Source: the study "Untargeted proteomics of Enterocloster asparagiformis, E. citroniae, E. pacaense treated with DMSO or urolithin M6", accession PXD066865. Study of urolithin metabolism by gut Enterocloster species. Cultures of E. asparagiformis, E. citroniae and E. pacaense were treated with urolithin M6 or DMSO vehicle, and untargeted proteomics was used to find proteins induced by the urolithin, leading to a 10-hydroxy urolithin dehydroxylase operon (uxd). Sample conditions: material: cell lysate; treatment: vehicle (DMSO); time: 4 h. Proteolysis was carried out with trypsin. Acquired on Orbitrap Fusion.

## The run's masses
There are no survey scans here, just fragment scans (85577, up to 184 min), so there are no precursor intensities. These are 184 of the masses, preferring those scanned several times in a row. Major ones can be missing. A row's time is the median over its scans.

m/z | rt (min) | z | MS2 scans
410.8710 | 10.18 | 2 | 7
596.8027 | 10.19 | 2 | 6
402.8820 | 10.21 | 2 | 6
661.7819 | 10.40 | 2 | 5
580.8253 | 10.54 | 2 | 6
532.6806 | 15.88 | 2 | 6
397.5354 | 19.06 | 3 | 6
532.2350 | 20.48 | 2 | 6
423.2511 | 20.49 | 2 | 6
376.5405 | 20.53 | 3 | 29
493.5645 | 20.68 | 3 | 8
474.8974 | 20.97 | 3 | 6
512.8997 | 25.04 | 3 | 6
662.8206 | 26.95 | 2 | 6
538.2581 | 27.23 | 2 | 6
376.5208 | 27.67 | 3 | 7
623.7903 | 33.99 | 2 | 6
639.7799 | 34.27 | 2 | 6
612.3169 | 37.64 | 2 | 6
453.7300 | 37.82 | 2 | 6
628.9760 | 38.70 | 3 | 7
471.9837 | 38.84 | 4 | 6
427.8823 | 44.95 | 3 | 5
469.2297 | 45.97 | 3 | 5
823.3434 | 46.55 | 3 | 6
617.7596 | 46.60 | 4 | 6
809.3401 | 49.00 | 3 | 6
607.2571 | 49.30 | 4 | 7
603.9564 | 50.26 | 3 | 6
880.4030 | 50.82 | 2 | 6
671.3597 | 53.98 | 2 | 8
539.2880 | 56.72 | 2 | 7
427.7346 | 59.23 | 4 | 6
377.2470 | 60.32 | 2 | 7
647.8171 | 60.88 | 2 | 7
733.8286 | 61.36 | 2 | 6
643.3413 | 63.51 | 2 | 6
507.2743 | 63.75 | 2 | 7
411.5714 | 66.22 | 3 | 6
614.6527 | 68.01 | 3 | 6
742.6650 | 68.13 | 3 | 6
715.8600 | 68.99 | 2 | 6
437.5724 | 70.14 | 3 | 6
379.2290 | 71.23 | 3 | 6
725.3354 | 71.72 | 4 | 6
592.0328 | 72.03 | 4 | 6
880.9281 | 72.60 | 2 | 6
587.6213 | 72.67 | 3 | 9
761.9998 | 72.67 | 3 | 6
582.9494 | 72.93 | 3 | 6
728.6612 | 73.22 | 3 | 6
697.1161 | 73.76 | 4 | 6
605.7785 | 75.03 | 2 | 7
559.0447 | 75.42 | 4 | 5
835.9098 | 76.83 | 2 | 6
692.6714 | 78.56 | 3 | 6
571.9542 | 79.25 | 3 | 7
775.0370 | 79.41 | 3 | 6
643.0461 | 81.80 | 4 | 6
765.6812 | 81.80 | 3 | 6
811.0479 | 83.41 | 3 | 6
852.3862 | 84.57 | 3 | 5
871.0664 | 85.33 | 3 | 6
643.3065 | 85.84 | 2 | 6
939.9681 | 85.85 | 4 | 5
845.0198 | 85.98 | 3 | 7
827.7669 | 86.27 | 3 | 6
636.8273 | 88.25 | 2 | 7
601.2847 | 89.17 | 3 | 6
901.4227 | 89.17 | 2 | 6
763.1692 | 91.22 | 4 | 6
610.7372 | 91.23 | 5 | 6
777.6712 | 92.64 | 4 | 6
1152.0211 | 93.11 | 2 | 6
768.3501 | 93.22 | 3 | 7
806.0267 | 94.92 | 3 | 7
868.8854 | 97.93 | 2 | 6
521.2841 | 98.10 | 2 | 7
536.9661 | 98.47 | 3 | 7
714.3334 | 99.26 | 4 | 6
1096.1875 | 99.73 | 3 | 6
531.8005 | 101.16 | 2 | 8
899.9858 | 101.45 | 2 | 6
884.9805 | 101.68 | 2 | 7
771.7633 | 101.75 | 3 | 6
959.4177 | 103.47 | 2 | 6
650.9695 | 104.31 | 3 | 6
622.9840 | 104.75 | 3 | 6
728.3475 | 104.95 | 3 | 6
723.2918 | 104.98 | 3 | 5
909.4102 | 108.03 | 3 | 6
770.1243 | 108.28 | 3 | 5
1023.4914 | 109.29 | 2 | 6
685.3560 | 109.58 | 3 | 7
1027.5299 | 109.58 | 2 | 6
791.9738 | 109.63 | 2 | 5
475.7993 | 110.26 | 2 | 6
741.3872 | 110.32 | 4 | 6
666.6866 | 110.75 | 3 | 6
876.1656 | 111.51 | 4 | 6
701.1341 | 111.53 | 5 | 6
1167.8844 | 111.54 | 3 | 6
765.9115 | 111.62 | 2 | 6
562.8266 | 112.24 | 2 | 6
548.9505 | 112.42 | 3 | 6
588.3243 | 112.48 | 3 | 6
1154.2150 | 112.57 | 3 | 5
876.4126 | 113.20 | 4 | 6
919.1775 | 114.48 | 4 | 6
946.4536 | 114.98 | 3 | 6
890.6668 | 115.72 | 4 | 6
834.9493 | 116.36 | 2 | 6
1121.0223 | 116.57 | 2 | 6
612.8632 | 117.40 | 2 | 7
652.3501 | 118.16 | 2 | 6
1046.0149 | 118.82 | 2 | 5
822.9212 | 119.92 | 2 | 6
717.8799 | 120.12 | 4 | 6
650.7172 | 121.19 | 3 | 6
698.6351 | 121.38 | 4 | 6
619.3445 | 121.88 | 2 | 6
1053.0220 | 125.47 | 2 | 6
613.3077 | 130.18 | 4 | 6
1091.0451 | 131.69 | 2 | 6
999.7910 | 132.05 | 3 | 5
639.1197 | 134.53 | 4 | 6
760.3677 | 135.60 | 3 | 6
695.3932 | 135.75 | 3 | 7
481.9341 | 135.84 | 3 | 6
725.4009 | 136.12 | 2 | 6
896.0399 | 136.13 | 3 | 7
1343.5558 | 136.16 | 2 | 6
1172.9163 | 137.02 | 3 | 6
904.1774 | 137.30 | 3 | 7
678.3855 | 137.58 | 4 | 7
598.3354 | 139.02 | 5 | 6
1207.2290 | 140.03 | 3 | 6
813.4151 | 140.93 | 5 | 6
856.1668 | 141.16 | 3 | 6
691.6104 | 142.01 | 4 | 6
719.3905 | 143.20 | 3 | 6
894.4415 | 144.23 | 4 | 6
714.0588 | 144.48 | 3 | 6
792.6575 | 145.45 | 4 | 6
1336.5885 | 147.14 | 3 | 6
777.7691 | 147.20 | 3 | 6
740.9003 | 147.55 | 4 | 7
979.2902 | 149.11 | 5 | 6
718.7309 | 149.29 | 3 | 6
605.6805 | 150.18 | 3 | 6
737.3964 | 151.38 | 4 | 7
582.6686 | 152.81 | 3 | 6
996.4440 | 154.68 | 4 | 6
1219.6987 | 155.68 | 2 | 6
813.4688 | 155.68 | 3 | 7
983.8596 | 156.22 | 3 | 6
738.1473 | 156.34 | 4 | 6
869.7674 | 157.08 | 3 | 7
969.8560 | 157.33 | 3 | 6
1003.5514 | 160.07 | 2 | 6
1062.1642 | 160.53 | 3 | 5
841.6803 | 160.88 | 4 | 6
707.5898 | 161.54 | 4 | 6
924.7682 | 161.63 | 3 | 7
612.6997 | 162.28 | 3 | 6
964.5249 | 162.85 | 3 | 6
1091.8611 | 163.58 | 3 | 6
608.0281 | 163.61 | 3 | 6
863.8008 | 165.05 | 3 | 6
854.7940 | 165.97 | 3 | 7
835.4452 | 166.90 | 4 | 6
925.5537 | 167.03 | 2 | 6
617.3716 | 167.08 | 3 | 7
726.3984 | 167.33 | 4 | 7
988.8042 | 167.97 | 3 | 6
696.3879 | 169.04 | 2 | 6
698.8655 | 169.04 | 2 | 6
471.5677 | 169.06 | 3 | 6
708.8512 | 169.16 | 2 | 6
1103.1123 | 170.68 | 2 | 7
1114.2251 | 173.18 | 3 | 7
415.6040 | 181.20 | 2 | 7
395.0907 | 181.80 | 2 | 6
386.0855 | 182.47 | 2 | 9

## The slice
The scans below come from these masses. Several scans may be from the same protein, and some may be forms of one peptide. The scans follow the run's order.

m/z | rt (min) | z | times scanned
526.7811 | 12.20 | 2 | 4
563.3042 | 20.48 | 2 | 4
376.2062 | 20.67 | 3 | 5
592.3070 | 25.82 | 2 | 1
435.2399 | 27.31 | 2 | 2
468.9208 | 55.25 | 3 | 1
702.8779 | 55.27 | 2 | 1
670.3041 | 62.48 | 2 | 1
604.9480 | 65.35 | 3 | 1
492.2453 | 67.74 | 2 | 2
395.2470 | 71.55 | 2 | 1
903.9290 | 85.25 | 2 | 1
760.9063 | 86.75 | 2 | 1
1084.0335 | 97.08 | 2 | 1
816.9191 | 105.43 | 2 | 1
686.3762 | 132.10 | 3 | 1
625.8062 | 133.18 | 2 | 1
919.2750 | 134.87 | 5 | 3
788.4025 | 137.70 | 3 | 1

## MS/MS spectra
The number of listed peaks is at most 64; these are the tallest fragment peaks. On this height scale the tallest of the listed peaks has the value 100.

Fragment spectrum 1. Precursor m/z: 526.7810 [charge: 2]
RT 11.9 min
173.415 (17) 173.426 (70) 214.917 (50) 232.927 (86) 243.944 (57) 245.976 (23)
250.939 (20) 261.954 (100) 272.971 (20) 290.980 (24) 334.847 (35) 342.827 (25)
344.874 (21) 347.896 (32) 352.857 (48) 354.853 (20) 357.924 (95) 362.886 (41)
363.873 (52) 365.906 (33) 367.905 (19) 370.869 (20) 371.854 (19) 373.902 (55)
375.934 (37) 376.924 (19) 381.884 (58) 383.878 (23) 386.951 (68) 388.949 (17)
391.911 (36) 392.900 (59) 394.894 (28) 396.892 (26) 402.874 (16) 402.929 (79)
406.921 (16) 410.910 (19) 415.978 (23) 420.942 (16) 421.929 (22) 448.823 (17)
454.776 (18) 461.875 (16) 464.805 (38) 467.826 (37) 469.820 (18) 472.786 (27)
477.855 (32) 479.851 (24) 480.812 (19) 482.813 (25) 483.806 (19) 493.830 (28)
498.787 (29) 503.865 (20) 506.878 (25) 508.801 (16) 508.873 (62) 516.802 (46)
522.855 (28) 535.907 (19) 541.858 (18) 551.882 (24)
Peaks accounted for: -
Best match: no peptide assigned

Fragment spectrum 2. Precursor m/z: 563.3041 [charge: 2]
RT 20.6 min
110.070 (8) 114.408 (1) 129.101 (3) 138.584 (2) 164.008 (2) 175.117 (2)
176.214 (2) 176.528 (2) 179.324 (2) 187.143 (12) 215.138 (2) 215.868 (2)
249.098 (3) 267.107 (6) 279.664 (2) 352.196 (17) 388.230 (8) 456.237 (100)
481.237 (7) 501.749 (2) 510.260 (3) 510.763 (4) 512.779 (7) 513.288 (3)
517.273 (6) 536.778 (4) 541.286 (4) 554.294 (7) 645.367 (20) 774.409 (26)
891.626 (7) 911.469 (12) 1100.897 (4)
Peaks accounted for:
- y1 +R, 175.117
- y4 +GVG, 388.230
- y5 +E, 517.273
- y6 +K, 645.367
- y7 +E, 774.409
- y8 +H, 911.469
- y8^2, 456.237
- y9^2 +L, 512.779
- b2 +TL, 215.138
- b3 +H, 352.196
- b4 +E, 481.237
- a2, 187.143
- precursor-H2O^2, 554.294
- int(HE-H2O), 249.098
- int(HE), 267.107
- immonium H, 110.070
Best match: TLHEKEGVGR
Certainty: 0.99

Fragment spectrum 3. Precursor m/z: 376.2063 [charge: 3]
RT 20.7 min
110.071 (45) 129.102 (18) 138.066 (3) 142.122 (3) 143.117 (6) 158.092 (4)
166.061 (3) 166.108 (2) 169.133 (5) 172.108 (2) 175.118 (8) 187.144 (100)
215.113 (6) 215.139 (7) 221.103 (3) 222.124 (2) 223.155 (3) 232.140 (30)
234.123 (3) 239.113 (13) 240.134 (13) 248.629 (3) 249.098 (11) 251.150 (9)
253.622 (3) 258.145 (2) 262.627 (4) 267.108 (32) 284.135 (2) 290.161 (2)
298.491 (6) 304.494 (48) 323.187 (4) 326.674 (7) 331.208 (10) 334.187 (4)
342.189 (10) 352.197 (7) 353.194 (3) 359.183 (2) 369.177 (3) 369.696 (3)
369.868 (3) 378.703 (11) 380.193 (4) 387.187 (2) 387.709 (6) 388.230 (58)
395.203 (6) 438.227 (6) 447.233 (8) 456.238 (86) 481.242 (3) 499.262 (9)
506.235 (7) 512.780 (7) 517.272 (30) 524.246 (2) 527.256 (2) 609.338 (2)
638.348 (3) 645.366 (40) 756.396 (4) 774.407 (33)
Peaks accounted for:
- y1 +R, 175.118
- y2 +G, 232.140
- y3 +V, 331.208
- y3^2, 166.108
- y4 +G, 388.230
- y5 +E, 517.272
- y6 +K, 645.366
- y6^2, 323.187
- y7 +E, 774.407
- y7^2, 387.709
- y8^2 +H, 456.238
- y8^3, 304.494
- y9^2 +L, 512.780
- y9^3, 342.189
- b2 +TL, 215.139
- b3 +H, 352.197
- b4 +E, 481.242
- b5 +K, 609.338
- b6^2 +E, 369.696
- y1-NH3, 158.092
- y2-NH3, 215.113
- y5-H2O, 499.262
- y7-H2O, 756.396
- y7-H2O^2, 378.703
- y8-H2O^2, 447.233
- b3-H2O, 334.187
- a2, 187.144
- precursor-H2O^3, 369.868
- int(LH-CO), 223.155
- int(HE-CO), 239.113
- int(EK-H2O), 240.134
- int(HE-H2O), 249.098
- int(LH), 251.150
- int(EK), 258.145
- int(HE), 267.108
- int(EKE-H2O), 369.177
- int(LHE), 380.193
- int(EKE), 387.187
- int(HEK), 395.203
- int(HEKE), 524.246
- immonium H, 110.071
Best match: TLHEKEGVGR via the M+1 peak
Certainty: 0.99

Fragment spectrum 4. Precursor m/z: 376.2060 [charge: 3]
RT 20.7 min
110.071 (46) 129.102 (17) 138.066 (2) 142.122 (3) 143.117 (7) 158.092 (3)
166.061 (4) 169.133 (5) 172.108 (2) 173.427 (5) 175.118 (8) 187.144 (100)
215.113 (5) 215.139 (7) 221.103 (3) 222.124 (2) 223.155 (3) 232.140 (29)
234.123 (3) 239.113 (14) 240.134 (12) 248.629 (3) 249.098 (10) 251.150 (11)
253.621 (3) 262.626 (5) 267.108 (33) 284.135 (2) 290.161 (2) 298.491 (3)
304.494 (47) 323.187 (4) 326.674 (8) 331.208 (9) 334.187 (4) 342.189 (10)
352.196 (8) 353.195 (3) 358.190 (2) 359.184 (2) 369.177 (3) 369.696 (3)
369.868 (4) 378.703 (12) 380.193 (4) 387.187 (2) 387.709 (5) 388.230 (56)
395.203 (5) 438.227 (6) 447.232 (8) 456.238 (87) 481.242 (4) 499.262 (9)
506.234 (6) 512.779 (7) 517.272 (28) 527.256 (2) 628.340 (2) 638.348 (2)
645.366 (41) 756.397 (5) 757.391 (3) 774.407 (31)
Peaks accounted for:
- y1 +R, 175.118
- y2 +G, 232.140
- y3 +V, 331.208
- y4 +G, 388.230
- y5 +E, 517.272
- y6 +K, 645.366
- y6^2, 323.187
- y7 +E, 774.407
- y7^2, 387.709
- y8^2 +H, 456.238
- y8^3, 304.494
- y9^2 +L, 512.779
- y9^3, 342.189
- b2 +TL, 215.139
- b3 +H, 352.196
- b4 +E, 481.242
- b6^2 +KE, 369.696
- y1-NH3, 158.092
- y2-NH3, 215.113
- y5-H2O, 499.262
- y6-NH3, 628.340
- y7-H2O, 756.397
- y7-H2O^2, 378.703
- y8-H2O^2, 447.232
- b3-H2O, 334.187
- a2, 187.144
- precursor-H2O^3, 369.868
- int(LH-CO), 223.155
- int(HE-CO), 239.113
- int(HE-H2O), 249.098
- int(LH), 251.150
- int(HE), 267.108
- int(EKE-H2O), 369.177
- int(LHE), 380.193
- int(EKE), 387.187
- int(HEK), 395.203
- immonium H, 110.071
Best match: TLHEKEGVGR via the M+1 peak
Certainty: 0.99

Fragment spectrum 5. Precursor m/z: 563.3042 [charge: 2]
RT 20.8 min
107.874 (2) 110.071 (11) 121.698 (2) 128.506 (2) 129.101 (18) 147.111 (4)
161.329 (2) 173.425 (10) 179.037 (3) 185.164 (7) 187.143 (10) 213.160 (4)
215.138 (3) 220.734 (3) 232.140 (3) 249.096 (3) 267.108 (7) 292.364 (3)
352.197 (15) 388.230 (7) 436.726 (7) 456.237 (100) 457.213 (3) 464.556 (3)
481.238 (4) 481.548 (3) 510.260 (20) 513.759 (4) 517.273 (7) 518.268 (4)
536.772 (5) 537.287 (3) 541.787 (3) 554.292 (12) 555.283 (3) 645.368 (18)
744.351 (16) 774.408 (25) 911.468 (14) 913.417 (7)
The same precursor as scan 2 and at about the same time. Shared peaks include scan 2's b3, b4, y4, y5, y6, y7, y8 and y8^2.
Peaks accounted for:
- y2 +GR, 232.140
- y4 +GV, 388.230
- y5 +E, 517.273
- y6 +K, 645.368
- y7 +E, 774.408
- y8 +H, 911.468
- y8^2, 456.237
- b2 +TL, 215.138
- b3 +H, 352.197
- b4 +E, 481.238
- a2, 187.143
- precursor-H2O^2, 554.292
- int(HE-H2O), 249.096
- int(HE), 267.108
- immonium H, 110.071
Best match: TLHEKEGVGR
Certainty: 0.99

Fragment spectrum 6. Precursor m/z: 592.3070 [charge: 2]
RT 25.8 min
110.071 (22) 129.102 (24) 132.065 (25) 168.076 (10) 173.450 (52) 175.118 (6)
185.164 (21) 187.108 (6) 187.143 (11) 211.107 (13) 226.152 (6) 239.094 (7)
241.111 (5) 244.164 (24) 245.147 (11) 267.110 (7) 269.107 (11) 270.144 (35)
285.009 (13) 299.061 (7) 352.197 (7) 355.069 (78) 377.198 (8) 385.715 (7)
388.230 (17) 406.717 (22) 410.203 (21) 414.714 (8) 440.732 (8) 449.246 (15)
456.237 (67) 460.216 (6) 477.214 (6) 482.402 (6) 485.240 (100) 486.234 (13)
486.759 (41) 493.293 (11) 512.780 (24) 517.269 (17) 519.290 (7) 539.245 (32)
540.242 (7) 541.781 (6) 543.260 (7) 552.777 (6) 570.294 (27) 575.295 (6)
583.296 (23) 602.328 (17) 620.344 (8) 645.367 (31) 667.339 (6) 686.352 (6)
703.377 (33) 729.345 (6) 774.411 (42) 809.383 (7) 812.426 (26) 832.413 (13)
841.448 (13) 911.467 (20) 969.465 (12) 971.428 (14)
Peaks accounted for: -
Best match: unknown

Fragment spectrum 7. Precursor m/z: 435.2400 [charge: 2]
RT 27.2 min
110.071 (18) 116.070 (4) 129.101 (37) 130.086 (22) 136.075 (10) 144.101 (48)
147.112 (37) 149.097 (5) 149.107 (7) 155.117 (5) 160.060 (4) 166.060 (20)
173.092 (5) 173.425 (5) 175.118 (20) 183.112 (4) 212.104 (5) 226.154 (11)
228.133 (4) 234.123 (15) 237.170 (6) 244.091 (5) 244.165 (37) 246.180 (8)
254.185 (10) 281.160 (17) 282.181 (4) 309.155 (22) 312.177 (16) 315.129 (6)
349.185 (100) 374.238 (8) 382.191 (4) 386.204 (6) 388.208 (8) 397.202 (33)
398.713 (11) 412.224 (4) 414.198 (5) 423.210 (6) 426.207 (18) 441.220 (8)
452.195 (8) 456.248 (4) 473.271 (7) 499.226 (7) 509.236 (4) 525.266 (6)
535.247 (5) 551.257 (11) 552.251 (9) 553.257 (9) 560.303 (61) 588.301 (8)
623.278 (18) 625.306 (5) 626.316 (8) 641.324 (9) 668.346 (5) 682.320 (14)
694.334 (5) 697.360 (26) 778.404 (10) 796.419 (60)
Peaks accounted for: -
Best match: no peptide assigned

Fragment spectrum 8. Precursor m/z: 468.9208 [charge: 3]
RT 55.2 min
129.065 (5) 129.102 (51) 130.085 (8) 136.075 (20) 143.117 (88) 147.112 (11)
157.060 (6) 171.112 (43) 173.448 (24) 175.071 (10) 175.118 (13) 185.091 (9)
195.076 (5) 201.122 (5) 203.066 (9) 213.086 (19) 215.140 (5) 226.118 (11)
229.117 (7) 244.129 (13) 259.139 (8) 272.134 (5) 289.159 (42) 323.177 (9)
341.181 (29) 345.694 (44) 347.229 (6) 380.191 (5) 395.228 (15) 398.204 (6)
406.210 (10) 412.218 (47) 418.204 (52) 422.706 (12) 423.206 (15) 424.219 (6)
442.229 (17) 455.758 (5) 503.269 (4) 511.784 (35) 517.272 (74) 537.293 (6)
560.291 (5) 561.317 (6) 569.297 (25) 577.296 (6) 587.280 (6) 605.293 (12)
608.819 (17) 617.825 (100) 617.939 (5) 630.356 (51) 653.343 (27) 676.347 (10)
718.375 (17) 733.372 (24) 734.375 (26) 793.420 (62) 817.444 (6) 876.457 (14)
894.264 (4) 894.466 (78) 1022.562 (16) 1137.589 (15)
Peaks accounted for:
- y1 +R, 175.118
- y2 +N, 289.159
- y3 +E, 418.204
- y4 +V, 517.272
- y4^2, 259.139
- y5 +L, 630.356
- y6 +Y, 793.420
- y7 +T, 894.466
- y8 +K, 1022.562
- y8^2, 511.784
- y9 +D, 1137.589
- y9^2, 569.297
- y10^2 +P, 617.825
- y10^3, 412.218
- y11^2 +A, 653.343
- b2 +VA, 171.112
- y2-NH3, 272.134
- y7-H2O, 876.457
- y8-NH3^2, 503.269
- y9-H2O^2, 560.291
- y10-H2O^2, 608.819
- a2, 143.117
- int(PD-CO), 185.091
- int(VE-CO), 201.122
- int(PD), 213.086
- int(VE), 229.117
- int(DK), 244.129
- int(PDK), 341.181
- int(PDKT), 442.229
- int(PDKTY), 605.293
- int(PDKTYL), 718.375
- immonium Y, 136.075
Best match: VAPDKTYLVENR
Certainty: 0.99

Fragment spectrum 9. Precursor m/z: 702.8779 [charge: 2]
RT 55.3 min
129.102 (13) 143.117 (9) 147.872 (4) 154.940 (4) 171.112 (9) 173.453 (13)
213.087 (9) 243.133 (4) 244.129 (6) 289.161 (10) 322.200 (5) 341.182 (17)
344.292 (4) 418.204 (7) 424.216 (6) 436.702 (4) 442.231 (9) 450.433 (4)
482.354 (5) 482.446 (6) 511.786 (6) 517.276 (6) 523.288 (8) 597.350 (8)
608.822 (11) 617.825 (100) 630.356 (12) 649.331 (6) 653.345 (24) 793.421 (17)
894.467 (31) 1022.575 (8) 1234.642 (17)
The same neutral mass as scan 8, in a different charge state and at about the same time. Recurring here: scan 8's y3, y4, y5, y6, y7, y8^2, y10^2 and y11^2.
Peaks accounted for:
- y2 +NR, 289.161
- y3 +E, 418.204
- y4 +V, 517.276
- y5 +L, 630.356
- y6 +Y, 793.421
- y7 +T, 894.467
- y8^2 +K, 511.786
- y10 +PD, 1234.642
- y10^2, 617.825
- y11^2 +A, 653.345
- b2 +VA, 171.112
- y10-H2O^2, 608.822
- a2, 143.117
- int(PD), 213.087
- int(DK), 244.129
- int(PDK), 341.182
- int(PDKT), 442.231
Best match: VAPDKTYLVENR
Certainty: 0.99

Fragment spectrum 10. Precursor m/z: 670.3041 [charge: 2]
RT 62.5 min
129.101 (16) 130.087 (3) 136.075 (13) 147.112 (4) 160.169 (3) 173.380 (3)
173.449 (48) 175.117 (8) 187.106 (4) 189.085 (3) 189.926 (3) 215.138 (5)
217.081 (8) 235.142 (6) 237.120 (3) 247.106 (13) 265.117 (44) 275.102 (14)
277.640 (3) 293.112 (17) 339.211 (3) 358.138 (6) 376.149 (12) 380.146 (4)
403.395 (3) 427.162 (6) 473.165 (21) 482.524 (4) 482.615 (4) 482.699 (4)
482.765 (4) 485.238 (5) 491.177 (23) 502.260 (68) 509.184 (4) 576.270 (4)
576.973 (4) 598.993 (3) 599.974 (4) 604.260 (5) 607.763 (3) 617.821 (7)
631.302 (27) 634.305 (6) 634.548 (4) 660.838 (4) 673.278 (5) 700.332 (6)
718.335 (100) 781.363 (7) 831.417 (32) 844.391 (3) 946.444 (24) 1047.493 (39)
Peaks accounted for:
- y1 +R, 175.117
- y4 +PTE, 502.260
- y5 +E, 631.302
- y6 +S, 718.335
- y7 +L, 831.417
- y8 +D, 946.444
- y9 +T, 1047.493
- b2 +EY, 293.112
- b4 +TD, 509.184
- y4-NH3, 485.238
- b2-H2O, 275.102
- b3-H2O, 376.149
- b4-H2O, 491.177
- b5-H2O, 604.260
- a2, 265.117
- int(TD-CO), 189.085
- int(TD), 217.081
- int(YTD), 380.146
- immonium Y, 136.075
Best match: EYTDLSEPTER
Certainty: 0.99

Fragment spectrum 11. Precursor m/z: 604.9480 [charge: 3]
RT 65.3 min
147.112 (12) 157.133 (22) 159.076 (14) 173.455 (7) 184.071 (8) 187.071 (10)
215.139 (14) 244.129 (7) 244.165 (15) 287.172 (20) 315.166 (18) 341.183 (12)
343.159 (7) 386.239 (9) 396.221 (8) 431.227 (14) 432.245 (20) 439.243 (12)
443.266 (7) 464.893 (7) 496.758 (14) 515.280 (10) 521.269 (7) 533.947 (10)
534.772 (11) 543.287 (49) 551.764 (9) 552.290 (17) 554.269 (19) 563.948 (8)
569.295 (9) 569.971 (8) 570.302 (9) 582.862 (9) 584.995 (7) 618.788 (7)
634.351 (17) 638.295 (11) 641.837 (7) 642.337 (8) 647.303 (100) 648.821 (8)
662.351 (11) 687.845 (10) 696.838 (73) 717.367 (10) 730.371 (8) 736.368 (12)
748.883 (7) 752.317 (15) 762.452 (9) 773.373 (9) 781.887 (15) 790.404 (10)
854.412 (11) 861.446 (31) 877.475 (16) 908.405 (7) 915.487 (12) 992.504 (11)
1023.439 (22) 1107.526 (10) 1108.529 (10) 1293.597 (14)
Peaks accounted for: -
Best match: none found

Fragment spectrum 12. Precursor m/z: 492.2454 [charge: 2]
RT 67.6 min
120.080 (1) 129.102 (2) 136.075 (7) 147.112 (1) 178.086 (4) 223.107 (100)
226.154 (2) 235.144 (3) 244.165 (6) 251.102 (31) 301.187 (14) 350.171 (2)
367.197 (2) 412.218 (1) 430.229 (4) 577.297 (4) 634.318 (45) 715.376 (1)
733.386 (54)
Peaks accounted for:
- y1 +K, 147.112
- y2 +P, 244.165
- y3 +G, 301.187
- y4 +E, 430.229
- y5 +F, 577.297
- y6 +G, 634.318
- y7 +V, 733.386
- y7^2, 367.197
- b2 +SY, 251.102
- b3 +V, 350.171
- y1-H2O, 129.102
- y2-H2O, 226.154
- y4-H2O, 412.218
- y7-H2O, 715.376
- a2, 223.107
- immonium F, 120.080
- immonium Y, 136.075
Best match: SYVGFEGPK
Certainty: 0.99

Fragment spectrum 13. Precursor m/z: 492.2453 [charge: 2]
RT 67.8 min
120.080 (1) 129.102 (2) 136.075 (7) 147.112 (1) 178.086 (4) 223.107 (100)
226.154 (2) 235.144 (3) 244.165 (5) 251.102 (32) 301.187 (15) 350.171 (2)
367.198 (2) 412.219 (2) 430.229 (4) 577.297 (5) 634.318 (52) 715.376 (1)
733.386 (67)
Same precursor as scan 12 and at about the same time. Recurring here: that scan's y1, y2, y3, y4, y5, y6, y7 and y7^2.
Peaks accounted for:
- y1 +K, 147.112
- y2 +P, 244.165
- y3 +G, 301.187
- y4 +E, 430.229
- y5 +F, 577.297
- y6 +G, 634.318
- y7 +V, 733.386
- y7^2, 367.198
- b2 +SY, 251.102
- b3 +V, 350.171
- y1-H2O, 129.102
- y2-H2O, 226.154
- y4-H2O, 412.219
- y7-H2O, 715.376
- a2, 223.107
- immonium F, 120.080
- immonium Y, 136.075
Best match: SYVGFEGPK
Certainty: 0.99

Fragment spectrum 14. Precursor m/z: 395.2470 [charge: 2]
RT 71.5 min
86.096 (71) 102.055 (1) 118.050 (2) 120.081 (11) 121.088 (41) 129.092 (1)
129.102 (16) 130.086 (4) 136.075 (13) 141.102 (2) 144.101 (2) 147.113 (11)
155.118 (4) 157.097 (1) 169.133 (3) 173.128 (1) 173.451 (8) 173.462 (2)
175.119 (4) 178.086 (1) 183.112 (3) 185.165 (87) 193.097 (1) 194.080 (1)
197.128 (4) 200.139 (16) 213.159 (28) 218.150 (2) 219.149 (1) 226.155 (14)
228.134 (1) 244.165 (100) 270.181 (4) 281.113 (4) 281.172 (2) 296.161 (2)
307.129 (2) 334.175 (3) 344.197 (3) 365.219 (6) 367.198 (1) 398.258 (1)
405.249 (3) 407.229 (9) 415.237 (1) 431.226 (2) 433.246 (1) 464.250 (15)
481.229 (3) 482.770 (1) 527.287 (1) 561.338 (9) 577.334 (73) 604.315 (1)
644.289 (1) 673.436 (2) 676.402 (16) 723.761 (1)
Peaks accounted for:
- y1 +K, 147.113
- y2 +P, 244.165
- y3 +Y, 407.229
- y4 +G, 464.250
- y5 +L, 577.334
- y6 +V, 676.402
- b2 +IV, 213.159
- y1-H2O, 129.102
- y1-NH3, 130.086
- y2-H2O, 226.155
- a2, 185.165
- int(VLG), 270.181
- int(LGY), 334.175
- int(LGYP), 431.226
- int(VLGY), 433.246
- immonium L/I, 86.096
- immonium Y, 136.075
Best match: IVLGYPK
Certainty: 0.98

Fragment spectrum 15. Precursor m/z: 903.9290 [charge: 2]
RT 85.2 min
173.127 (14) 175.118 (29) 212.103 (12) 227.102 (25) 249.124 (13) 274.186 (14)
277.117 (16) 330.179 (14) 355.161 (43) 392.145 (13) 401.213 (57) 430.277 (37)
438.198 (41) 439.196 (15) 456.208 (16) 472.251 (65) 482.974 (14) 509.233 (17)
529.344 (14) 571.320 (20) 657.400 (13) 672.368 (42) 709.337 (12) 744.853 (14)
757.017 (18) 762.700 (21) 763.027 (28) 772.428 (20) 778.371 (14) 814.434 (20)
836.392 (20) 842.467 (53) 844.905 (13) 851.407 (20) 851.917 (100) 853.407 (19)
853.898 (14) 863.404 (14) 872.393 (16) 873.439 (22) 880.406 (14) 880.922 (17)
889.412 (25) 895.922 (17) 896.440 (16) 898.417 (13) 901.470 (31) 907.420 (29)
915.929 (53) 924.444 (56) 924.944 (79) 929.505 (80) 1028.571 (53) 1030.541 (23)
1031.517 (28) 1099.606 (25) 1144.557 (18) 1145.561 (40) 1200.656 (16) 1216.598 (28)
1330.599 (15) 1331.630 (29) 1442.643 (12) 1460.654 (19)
Peaks accounted for:
- y1 +R, 175.118
- y2 +V, 274.186
- y4 +GV, 430.277
- y5 +V, 529.344
- y6 +Q, 657.400
- y7 +D, 772.428
- y8 +E, 901.470
- y10 +NE, 1144.557
- y13-NH3, 1442.643
- b3-H2O, 330.179
- a2, 173.127
Best match: VTFEDANEEDQVGVVR
Certainty: 0.90

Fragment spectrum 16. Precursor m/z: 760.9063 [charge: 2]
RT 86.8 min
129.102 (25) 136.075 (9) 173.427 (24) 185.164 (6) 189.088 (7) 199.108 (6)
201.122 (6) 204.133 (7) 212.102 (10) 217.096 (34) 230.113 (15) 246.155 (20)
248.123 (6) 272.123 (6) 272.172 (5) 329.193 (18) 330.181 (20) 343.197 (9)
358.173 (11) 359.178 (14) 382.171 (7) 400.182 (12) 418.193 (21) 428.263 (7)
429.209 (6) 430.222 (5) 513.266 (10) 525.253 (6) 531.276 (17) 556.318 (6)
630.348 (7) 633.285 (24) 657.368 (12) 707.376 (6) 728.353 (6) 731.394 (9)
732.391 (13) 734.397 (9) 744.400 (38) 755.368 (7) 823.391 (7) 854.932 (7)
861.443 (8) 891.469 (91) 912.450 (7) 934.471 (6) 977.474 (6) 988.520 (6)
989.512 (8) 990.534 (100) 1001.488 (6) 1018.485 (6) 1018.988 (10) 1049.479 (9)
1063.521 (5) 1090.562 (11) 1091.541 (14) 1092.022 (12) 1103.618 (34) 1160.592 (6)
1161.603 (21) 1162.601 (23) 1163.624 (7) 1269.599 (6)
Peaks accounted for:
- y2 +PR, 272.172
- y3 +G, 329.193
- y4 +V, 428.263
- y5 +Q, 556.318
- y6 +T, 657.368
- y7 +S, 744.400
- y8 +F, 891.469
- y9 +V, 990.534
- y10 +I, 1103.618
- b2 +TS, 189.088
- b4 +TQ, 418.193
- b5 +I, 531.276
- b6 +V, 630.348
- b3-H2O, 272.123
- b4-H2O, 400.182
- b5-H2O, 513.266
- int(TQ-H2O), 212.102
- int(TQ), 230.113
- int(TQI), 343.197
Best match: TSTQIVFSTQVGPR
Certainty: 0.99

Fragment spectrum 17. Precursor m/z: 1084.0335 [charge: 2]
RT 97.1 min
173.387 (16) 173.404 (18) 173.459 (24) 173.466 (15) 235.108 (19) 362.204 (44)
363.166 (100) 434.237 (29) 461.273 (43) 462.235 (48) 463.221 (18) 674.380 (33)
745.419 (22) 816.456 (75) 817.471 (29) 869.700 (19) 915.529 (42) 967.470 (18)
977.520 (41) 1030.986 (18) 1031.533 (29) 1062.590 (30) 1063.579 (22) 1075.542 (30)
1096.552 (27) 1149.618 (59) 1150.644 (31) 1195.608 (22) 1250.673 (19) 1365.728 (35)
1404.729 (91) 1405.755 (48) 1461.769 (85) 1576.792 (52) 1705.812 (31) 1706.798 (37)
Peaks accounted for:
- y3 +NTK, 362.204
- y4 +V, 461.273
- y6 +NV, 674.380
- y7 +A, 745.419
- y8 +A, 816.456
- y9 +V, 915.529
- y10 +F, 1062.590
- y11 +S, 1149.618
- y12 +T, 1250.673
- y14 +PG, 1404.729
- y15 +G, 1461.769
- y16 +D, 1576.792
- y17 +E, 1705.812
- b2 +YA, 235.108
- b3 +Q, 363.166
- b4 +V, 462.235
- b17, 1706.798
- a4, 434.237
Best match: YAQVEDGPGTSFVAANVVNTK
Certainty: 0.99

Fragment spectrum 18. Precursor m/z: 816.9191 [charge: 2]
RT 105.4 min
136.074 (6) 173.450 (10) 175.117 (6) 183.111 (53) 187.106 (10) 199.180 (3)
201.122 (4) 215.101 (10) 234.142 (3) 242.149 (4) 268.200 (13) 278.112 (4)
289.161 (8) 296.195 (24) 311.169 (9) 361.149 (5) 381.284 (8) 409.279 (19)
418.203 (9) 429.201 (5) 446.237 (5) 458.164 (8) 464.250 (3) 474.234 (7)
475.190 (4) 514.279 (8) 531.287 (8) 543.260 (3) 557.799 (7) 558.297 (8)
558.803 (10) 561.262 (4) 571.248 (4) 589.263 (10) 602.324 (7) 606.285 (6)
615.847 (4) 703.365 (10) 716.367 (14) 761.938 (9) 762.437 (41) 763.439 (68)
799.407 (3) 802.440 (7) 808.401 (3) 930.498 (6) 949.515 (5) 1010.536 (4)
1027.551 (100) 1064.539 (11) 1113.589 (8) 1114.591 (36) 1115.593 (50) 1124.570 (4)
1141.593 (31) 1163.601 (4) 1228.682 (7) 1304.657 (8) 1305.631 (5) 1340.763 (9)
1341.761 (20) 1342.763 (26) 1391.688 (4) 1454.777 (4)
Peaks accounted for:
- y1 +R, 175.117
- y2 +N, 289.161
- y3 +E, 418.203
- y4 +I, 531.287
- y5 +A, 602.324
- y6 +N, 716.367
- y8 +LT, 930.498
- y9 +P, 1027.551
- y9^2, 514.279
- y10 +N, 1141.593
- y11 +Y, 1304.657
- y12 +S, 1391.688
- b3 +AGL, 242.149
- b6 +SYN, 606.285
- y10-NH3, 1124.570
- b4-H2O, 311.169
- b5-H2O, 474.234
- b6-NH3, 589.263
- precursor-NH3^2, 808.401
- immonium Y, 136.074
Best match: AGLSYNPLTNAIENR
Certainty: 0.99

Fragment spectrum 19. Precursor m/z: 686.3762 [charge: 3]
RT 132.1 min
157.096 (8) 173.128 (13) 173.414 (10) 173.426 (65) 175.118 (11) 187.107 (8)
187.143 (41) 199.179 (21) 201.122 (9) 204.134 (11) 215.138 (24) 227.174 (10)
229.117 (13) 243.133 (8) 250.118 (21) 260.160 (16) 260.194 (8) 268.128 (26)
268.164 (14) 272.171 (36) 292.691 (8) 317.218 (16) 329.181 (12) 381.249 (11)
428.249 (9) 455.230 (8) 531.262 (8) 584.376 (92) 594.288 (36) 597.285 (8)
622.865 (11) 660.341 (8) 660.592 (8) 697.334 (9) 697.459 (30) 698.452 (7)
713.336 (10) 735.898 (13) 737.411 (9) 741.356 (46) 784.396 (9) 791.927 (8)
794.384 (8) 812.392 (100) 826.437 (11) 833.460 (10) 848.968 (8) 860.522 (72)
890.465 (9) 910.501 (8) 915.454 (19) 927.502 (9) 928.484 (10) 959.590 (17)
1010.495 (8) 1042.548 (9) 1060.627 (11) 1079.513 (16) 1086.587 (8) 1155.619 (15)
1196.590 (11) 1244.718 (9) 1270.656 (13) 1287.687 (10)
Peaks accounted for:
- y2 +GK, 204.134
- y3 +L, 317.218
- y6 +PGI, 584.376
- y6^2, 292.691
- y7 +L, 697.459
- y8 +Y, 860.522
- y9 +V, 959.590
- y12 +PST, 1244.718
- y12^2, 622.865
- b5, 594.288
- b6 +F, 741.356
- b7 +A, 812.392
- b8^2 +P, 455.230
- b11 +STV, 1196.590
- y2-NH3, 187.107
- b7-H2O, 794.384
- b10-H2O, 1079.513
- a7, 784.396
- int(TV-CO), 173.128
- int(IL-CO), 199.179
- int(TV), 201.122
- int(EI-CO), 215.138
- int(IL), 227.174
- int(ID), 229.117
- int(EI), 243.133
- int(LPG), 268.164
- int(LPGI), 381.249
Best match: HEIDVFAPSTVYLPGILGK via the M+1 peak
Certainty: 0.99

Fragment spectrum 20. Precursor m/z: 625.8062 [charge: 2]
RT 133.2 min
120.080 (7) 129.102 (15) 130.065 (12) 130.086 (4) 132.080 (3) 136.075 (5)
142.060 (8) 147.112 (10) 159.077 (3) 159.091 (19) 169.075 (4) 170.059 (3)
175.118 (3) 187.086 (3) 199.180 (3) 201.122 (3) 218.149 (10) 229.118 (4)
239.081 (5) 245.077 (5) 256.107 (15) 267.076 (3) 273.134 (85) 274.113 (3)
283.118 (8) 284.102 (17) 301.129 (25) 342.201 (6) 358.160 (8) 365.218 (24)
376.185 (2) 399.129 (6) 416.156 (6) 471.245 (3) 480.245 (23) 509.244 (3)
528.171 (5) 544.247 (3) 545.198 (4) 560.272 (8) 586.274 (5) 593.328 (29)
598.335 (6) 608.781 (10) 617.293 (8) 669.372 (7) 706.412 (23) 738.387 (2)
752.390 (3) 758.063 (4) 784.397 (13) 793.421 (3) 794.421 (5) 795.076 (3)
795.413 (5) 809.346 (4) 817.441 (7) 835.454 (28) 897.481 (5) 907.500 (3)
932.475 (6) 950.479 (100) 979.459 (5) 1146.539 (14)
Peaks accounted for:
- y1 +K, 147.112
- y2 +A, 218.149
- y3 +F, 365.218
- y4 +D, 480.245
- y5 +L, 593.328
- y6 +L, 706.412
- y7 +E, 835.454
- y8 +D, 950.479
- b2 +NW, 301.129
- b3 +D, 416.156
- b4 +E, 545.198
- y1-H2O, 129.102
- y1-NH3, 130.086
- y2-NH3, 201.122
- y7-H2O, 817.441
- y8-H2O, 932.475
- y9-NH3^2, 560.272
- b2-H2O, 283.118
- b2-NH3, 284.102
- b3-NH3, 399.129
- b4-NH3, 528.171
- a2, 273.134
- precursor-NH3^2, 617.293
- int(LD), 229.118
- int(DE), 245.077
- int(LLD), 342.201
- int(DEL), 358.160
- int(LDF), 376.185
- int(DELL), 471.245
- immonium F, 120.080
- immonium W, 159.091
Best match: NWDELLDFAK
Certainty: 0.99

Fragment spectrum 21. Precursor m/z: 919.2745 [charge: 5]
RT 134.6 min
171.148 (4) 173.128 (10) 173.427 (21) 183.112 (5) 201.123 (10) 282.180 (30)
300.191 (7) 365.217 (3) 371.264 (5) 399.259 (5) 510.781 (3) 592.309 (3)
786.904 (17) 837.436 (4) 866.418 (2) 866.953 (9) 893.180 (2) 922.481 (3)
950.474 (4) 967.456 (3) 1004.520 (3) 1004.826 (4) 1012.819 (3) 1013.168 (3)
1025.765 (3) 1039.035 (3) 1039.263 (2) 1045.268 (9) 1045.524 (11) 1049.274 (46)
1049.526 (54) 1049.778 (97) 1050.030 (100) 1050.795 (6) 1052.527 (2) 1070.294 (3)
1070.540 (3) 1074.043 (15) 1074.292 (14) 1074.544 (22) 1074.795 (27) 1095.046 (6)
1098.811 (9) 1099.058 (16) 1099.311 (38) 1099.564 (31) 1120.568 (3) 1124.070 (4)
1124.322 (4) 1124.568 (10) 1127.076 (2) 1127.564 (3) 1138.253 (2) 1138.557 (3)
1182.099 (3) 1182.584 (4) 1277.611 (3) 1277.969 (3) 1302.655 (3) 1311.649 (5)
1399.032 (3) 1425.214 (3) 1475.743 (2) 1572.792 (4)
Peaks accounted for:
- y3 +FAK, 365.217
- y3^2, 183.112
- y8, 950.474
- y12, 1475.743
- y13 +P, 1572.792
- y13^2, 786.904
- y16^2 +GLT, 922.481
- y20^2, 1182.099
- b2 +VT, 201.123
- b3 +V, 300.191
- b4 +V, 399.259
- b3-H2O, 282.180
- a2, 173.128
- a4, 371.264
Best match: VTVVPIRPNVQTNYYNENKLNEYGLTPPKNWDELLDFAK
Certainty: 0.90

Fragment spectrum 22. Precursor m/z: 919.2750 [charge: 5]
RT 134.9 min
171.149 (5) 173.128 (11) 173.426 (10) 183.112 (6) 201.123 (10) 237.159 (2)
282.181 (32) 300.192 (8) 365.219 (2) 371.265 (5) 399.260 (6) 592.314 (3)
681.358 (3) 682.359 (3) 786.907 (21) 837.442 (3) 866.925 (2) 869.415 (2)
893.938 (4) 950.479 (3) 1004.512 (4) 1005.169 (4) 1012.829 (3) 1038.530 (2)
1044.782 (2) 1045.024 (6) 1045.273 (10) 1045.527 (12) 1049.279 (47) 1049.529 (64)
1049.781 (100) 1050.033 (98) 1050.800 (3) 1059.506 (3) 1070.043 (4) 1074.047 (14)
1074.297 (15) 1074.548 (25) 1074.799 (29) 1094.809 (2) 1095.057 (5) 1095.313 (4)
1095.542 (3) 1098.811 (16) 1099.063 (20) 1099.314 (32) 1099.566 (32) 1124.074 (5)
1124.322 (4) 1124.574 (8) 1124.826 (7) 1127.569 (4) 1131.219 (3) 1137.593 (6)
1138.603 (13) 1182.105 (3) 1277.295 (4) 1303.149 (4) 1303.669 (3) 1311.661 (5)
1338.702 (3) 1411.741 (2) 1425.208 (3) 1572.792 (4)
The same precursor as scan 21 and at about the same time. Shared peaks include that scan's b3, b4, y3, y3^2, y8, y13, y13^2 and y20^2.
Peaks accounted for:
- y3 +FAK, 365.219
- y3^2, 183.112
- y8, 950.479
- y13, 1572.792
- y13^2, 786.907
- y14^2 +T, 837.442
- y20^2, 1182.105
- y22^2 +NK, 1303.149
- y25^3 +YNE, 1004.512
- b2 +VT, 201.123
- b3 +V, 300.192
- b4 +V, 399.260
- b3-H2O, 282.181
- a2, 173.128
- a4, 371.265
Best match: VTVVPIRPNVQTNYYNENKLNEYGLTPPKNWDELLDFAK
Certainty: 0.90

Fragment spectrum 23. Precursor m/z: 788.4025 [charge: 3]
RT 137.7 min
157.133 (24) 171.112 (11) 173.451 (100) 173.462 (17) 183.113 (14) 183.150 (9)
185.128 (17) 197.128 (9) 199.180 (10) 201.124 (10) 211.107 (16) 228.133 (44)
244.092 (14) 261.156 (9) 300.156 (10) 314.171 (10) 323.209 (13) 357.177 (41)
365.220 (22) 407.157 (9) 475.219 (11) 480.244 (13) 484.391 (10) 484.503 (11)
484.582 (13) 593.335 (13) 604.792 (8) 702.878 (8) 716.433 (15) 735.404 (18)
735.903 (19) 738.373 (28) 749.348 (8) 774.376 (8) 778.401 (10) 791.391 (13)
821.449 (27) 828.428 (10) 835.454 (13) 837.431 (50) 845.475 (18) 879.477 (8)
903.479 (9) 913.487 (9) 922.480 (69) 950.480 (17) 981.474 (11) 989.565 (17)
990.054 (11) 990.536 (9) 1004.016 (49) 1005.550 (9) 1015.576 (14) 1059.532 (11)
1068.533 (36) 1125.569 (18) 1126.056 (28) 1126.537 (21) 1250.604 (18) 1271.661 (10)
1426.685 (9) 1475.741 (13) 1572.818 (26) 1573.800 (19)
Relative to scan 20, the neutral mass is about 1112.59 Da heavier. Shared peaks include scan 20's y3, y4, y5, y7 and y8.
Peaks accounted for:
- y3 +FAK, 365.220
- y3^2, 183.113
- y4 +D, 480.244
- y5 +L, 593.335
- y7 +EL, 835.454
- y8 +D, 950.480
- y10 +NW, 1250.604
- y12 +PK, 1475.741
- y12^2, 738.373
- y13 +P, 1572.818
- y14^2 +T, 837.431
- y16^2 +GL, 922.480
- y17^2 +Y, 1004.016
- y18^2 +E, 1068.533
- y19^2 +N, 1125.569
- b2 +LN, 228.133
- b3 +E, 357.177
- b7, 791.391
- y2-NH3, 201.124
- y13-NH3^2, 778.401
- y14-H2O^2, 828.428
- y16-H2O^2, 913.487
- y18-H2O^2, 1059.532
- b2-NH3, 211.107
- b7-NH3, 774.376
- int(GL), 171.112
- int(NE), 244.092
- int(PPK), 323.209
- int(NEY), 407.157
Best match: LNEYGLTPPKNWDELLDFAK
Certainty: 0.99

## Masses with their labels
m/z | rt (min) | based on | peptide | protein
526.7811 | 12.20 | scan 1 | unknown | -
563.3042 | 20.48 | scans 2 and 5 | TLHEKEGVGR | ABC transporter, solute-binding protein (C0CX70)
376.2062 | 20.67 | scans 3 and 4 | TLHEKEGVGR via the M+1 peak | ABC transporter, solute-binding protein (C0CX70)
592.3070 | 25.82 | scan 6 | unknown | -
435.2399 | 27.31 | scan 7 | unknown | -
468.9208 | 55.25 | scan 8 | VAPDKTYLVENR | DUF4317 family protein (A0AA41FB95)
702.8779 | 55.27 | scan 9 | VAPDKTYLVENR | DUF4317 family protein (A0AA41FB95)
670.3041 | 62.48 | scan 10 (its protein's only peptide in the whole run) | EYTDLSEPTER | carA (rests on one peptide)
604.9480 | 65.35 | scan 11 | unknown | -
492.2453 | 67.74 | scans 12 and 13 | SYVGFEGPK | ABC transporter, solute-binding protein (C0CX70)
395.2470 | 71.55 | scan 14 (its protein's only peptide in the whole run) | IVLGYPK | ruvX (rests on one peptide)
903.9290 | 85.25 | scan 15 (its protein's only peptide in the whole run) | VTFEDANEEDQVGVVR | lon (rests on one peptide)
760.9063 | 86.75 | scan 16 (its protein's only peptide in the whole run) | TSTQIVFSTQVGPR | Lrp/AsnC family leucine-responsive transcriptional regulator (A0A3E2VR39) (rests on one peptide)
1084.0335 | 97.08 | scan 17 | YAQVEDGPGTSFVAANVVNTK | DUF4317 family protein (A0AA41FB95)
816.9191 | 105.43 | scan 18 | AGLSYNPLTNAIENR | DUF4317 family protein (A0AA41FB95)
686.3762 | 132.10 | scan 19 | HEIDVFAPSTVYLPGILGK via the M+1 peak | ABC transporter, solute-binding protein (C0CX70)
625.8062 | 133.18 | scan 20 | NWDELLDFAK | ABC transporter, solute-binding protein (C0CX70)
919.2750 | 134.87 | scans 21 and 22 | VTVVPIRPNVQTNYYNENKLNEYGLTPPKNWDELLDFAK | ABC transporter, solute-binding protein (C0CX70)
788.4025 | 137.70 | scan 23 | LNEYGLTPPKNWDELLDFAK | ABC transporter, solute-binding protein (C0CX70)

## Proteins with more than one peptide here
- Scans 2, 3, 4, 5, 12, 13, 19, 20, 21, 22 and 23: 6 peptides of ABC transporter, solute-binding protein (CLOSTASPAR_01591, C0CX70, [Clostridium] asparagiforme). These scans cover residues 62-80, 110-158 and 251-259 of its 384 residues.
- Scans 8, 9, 17 and 18: 3 peptides of DUF4317 family protein (ABID13_000107, A0AA41FB95, Enterocloster citroniae). These scans cover residues 163-177, 305-325 and 338-349 of its 383 residues.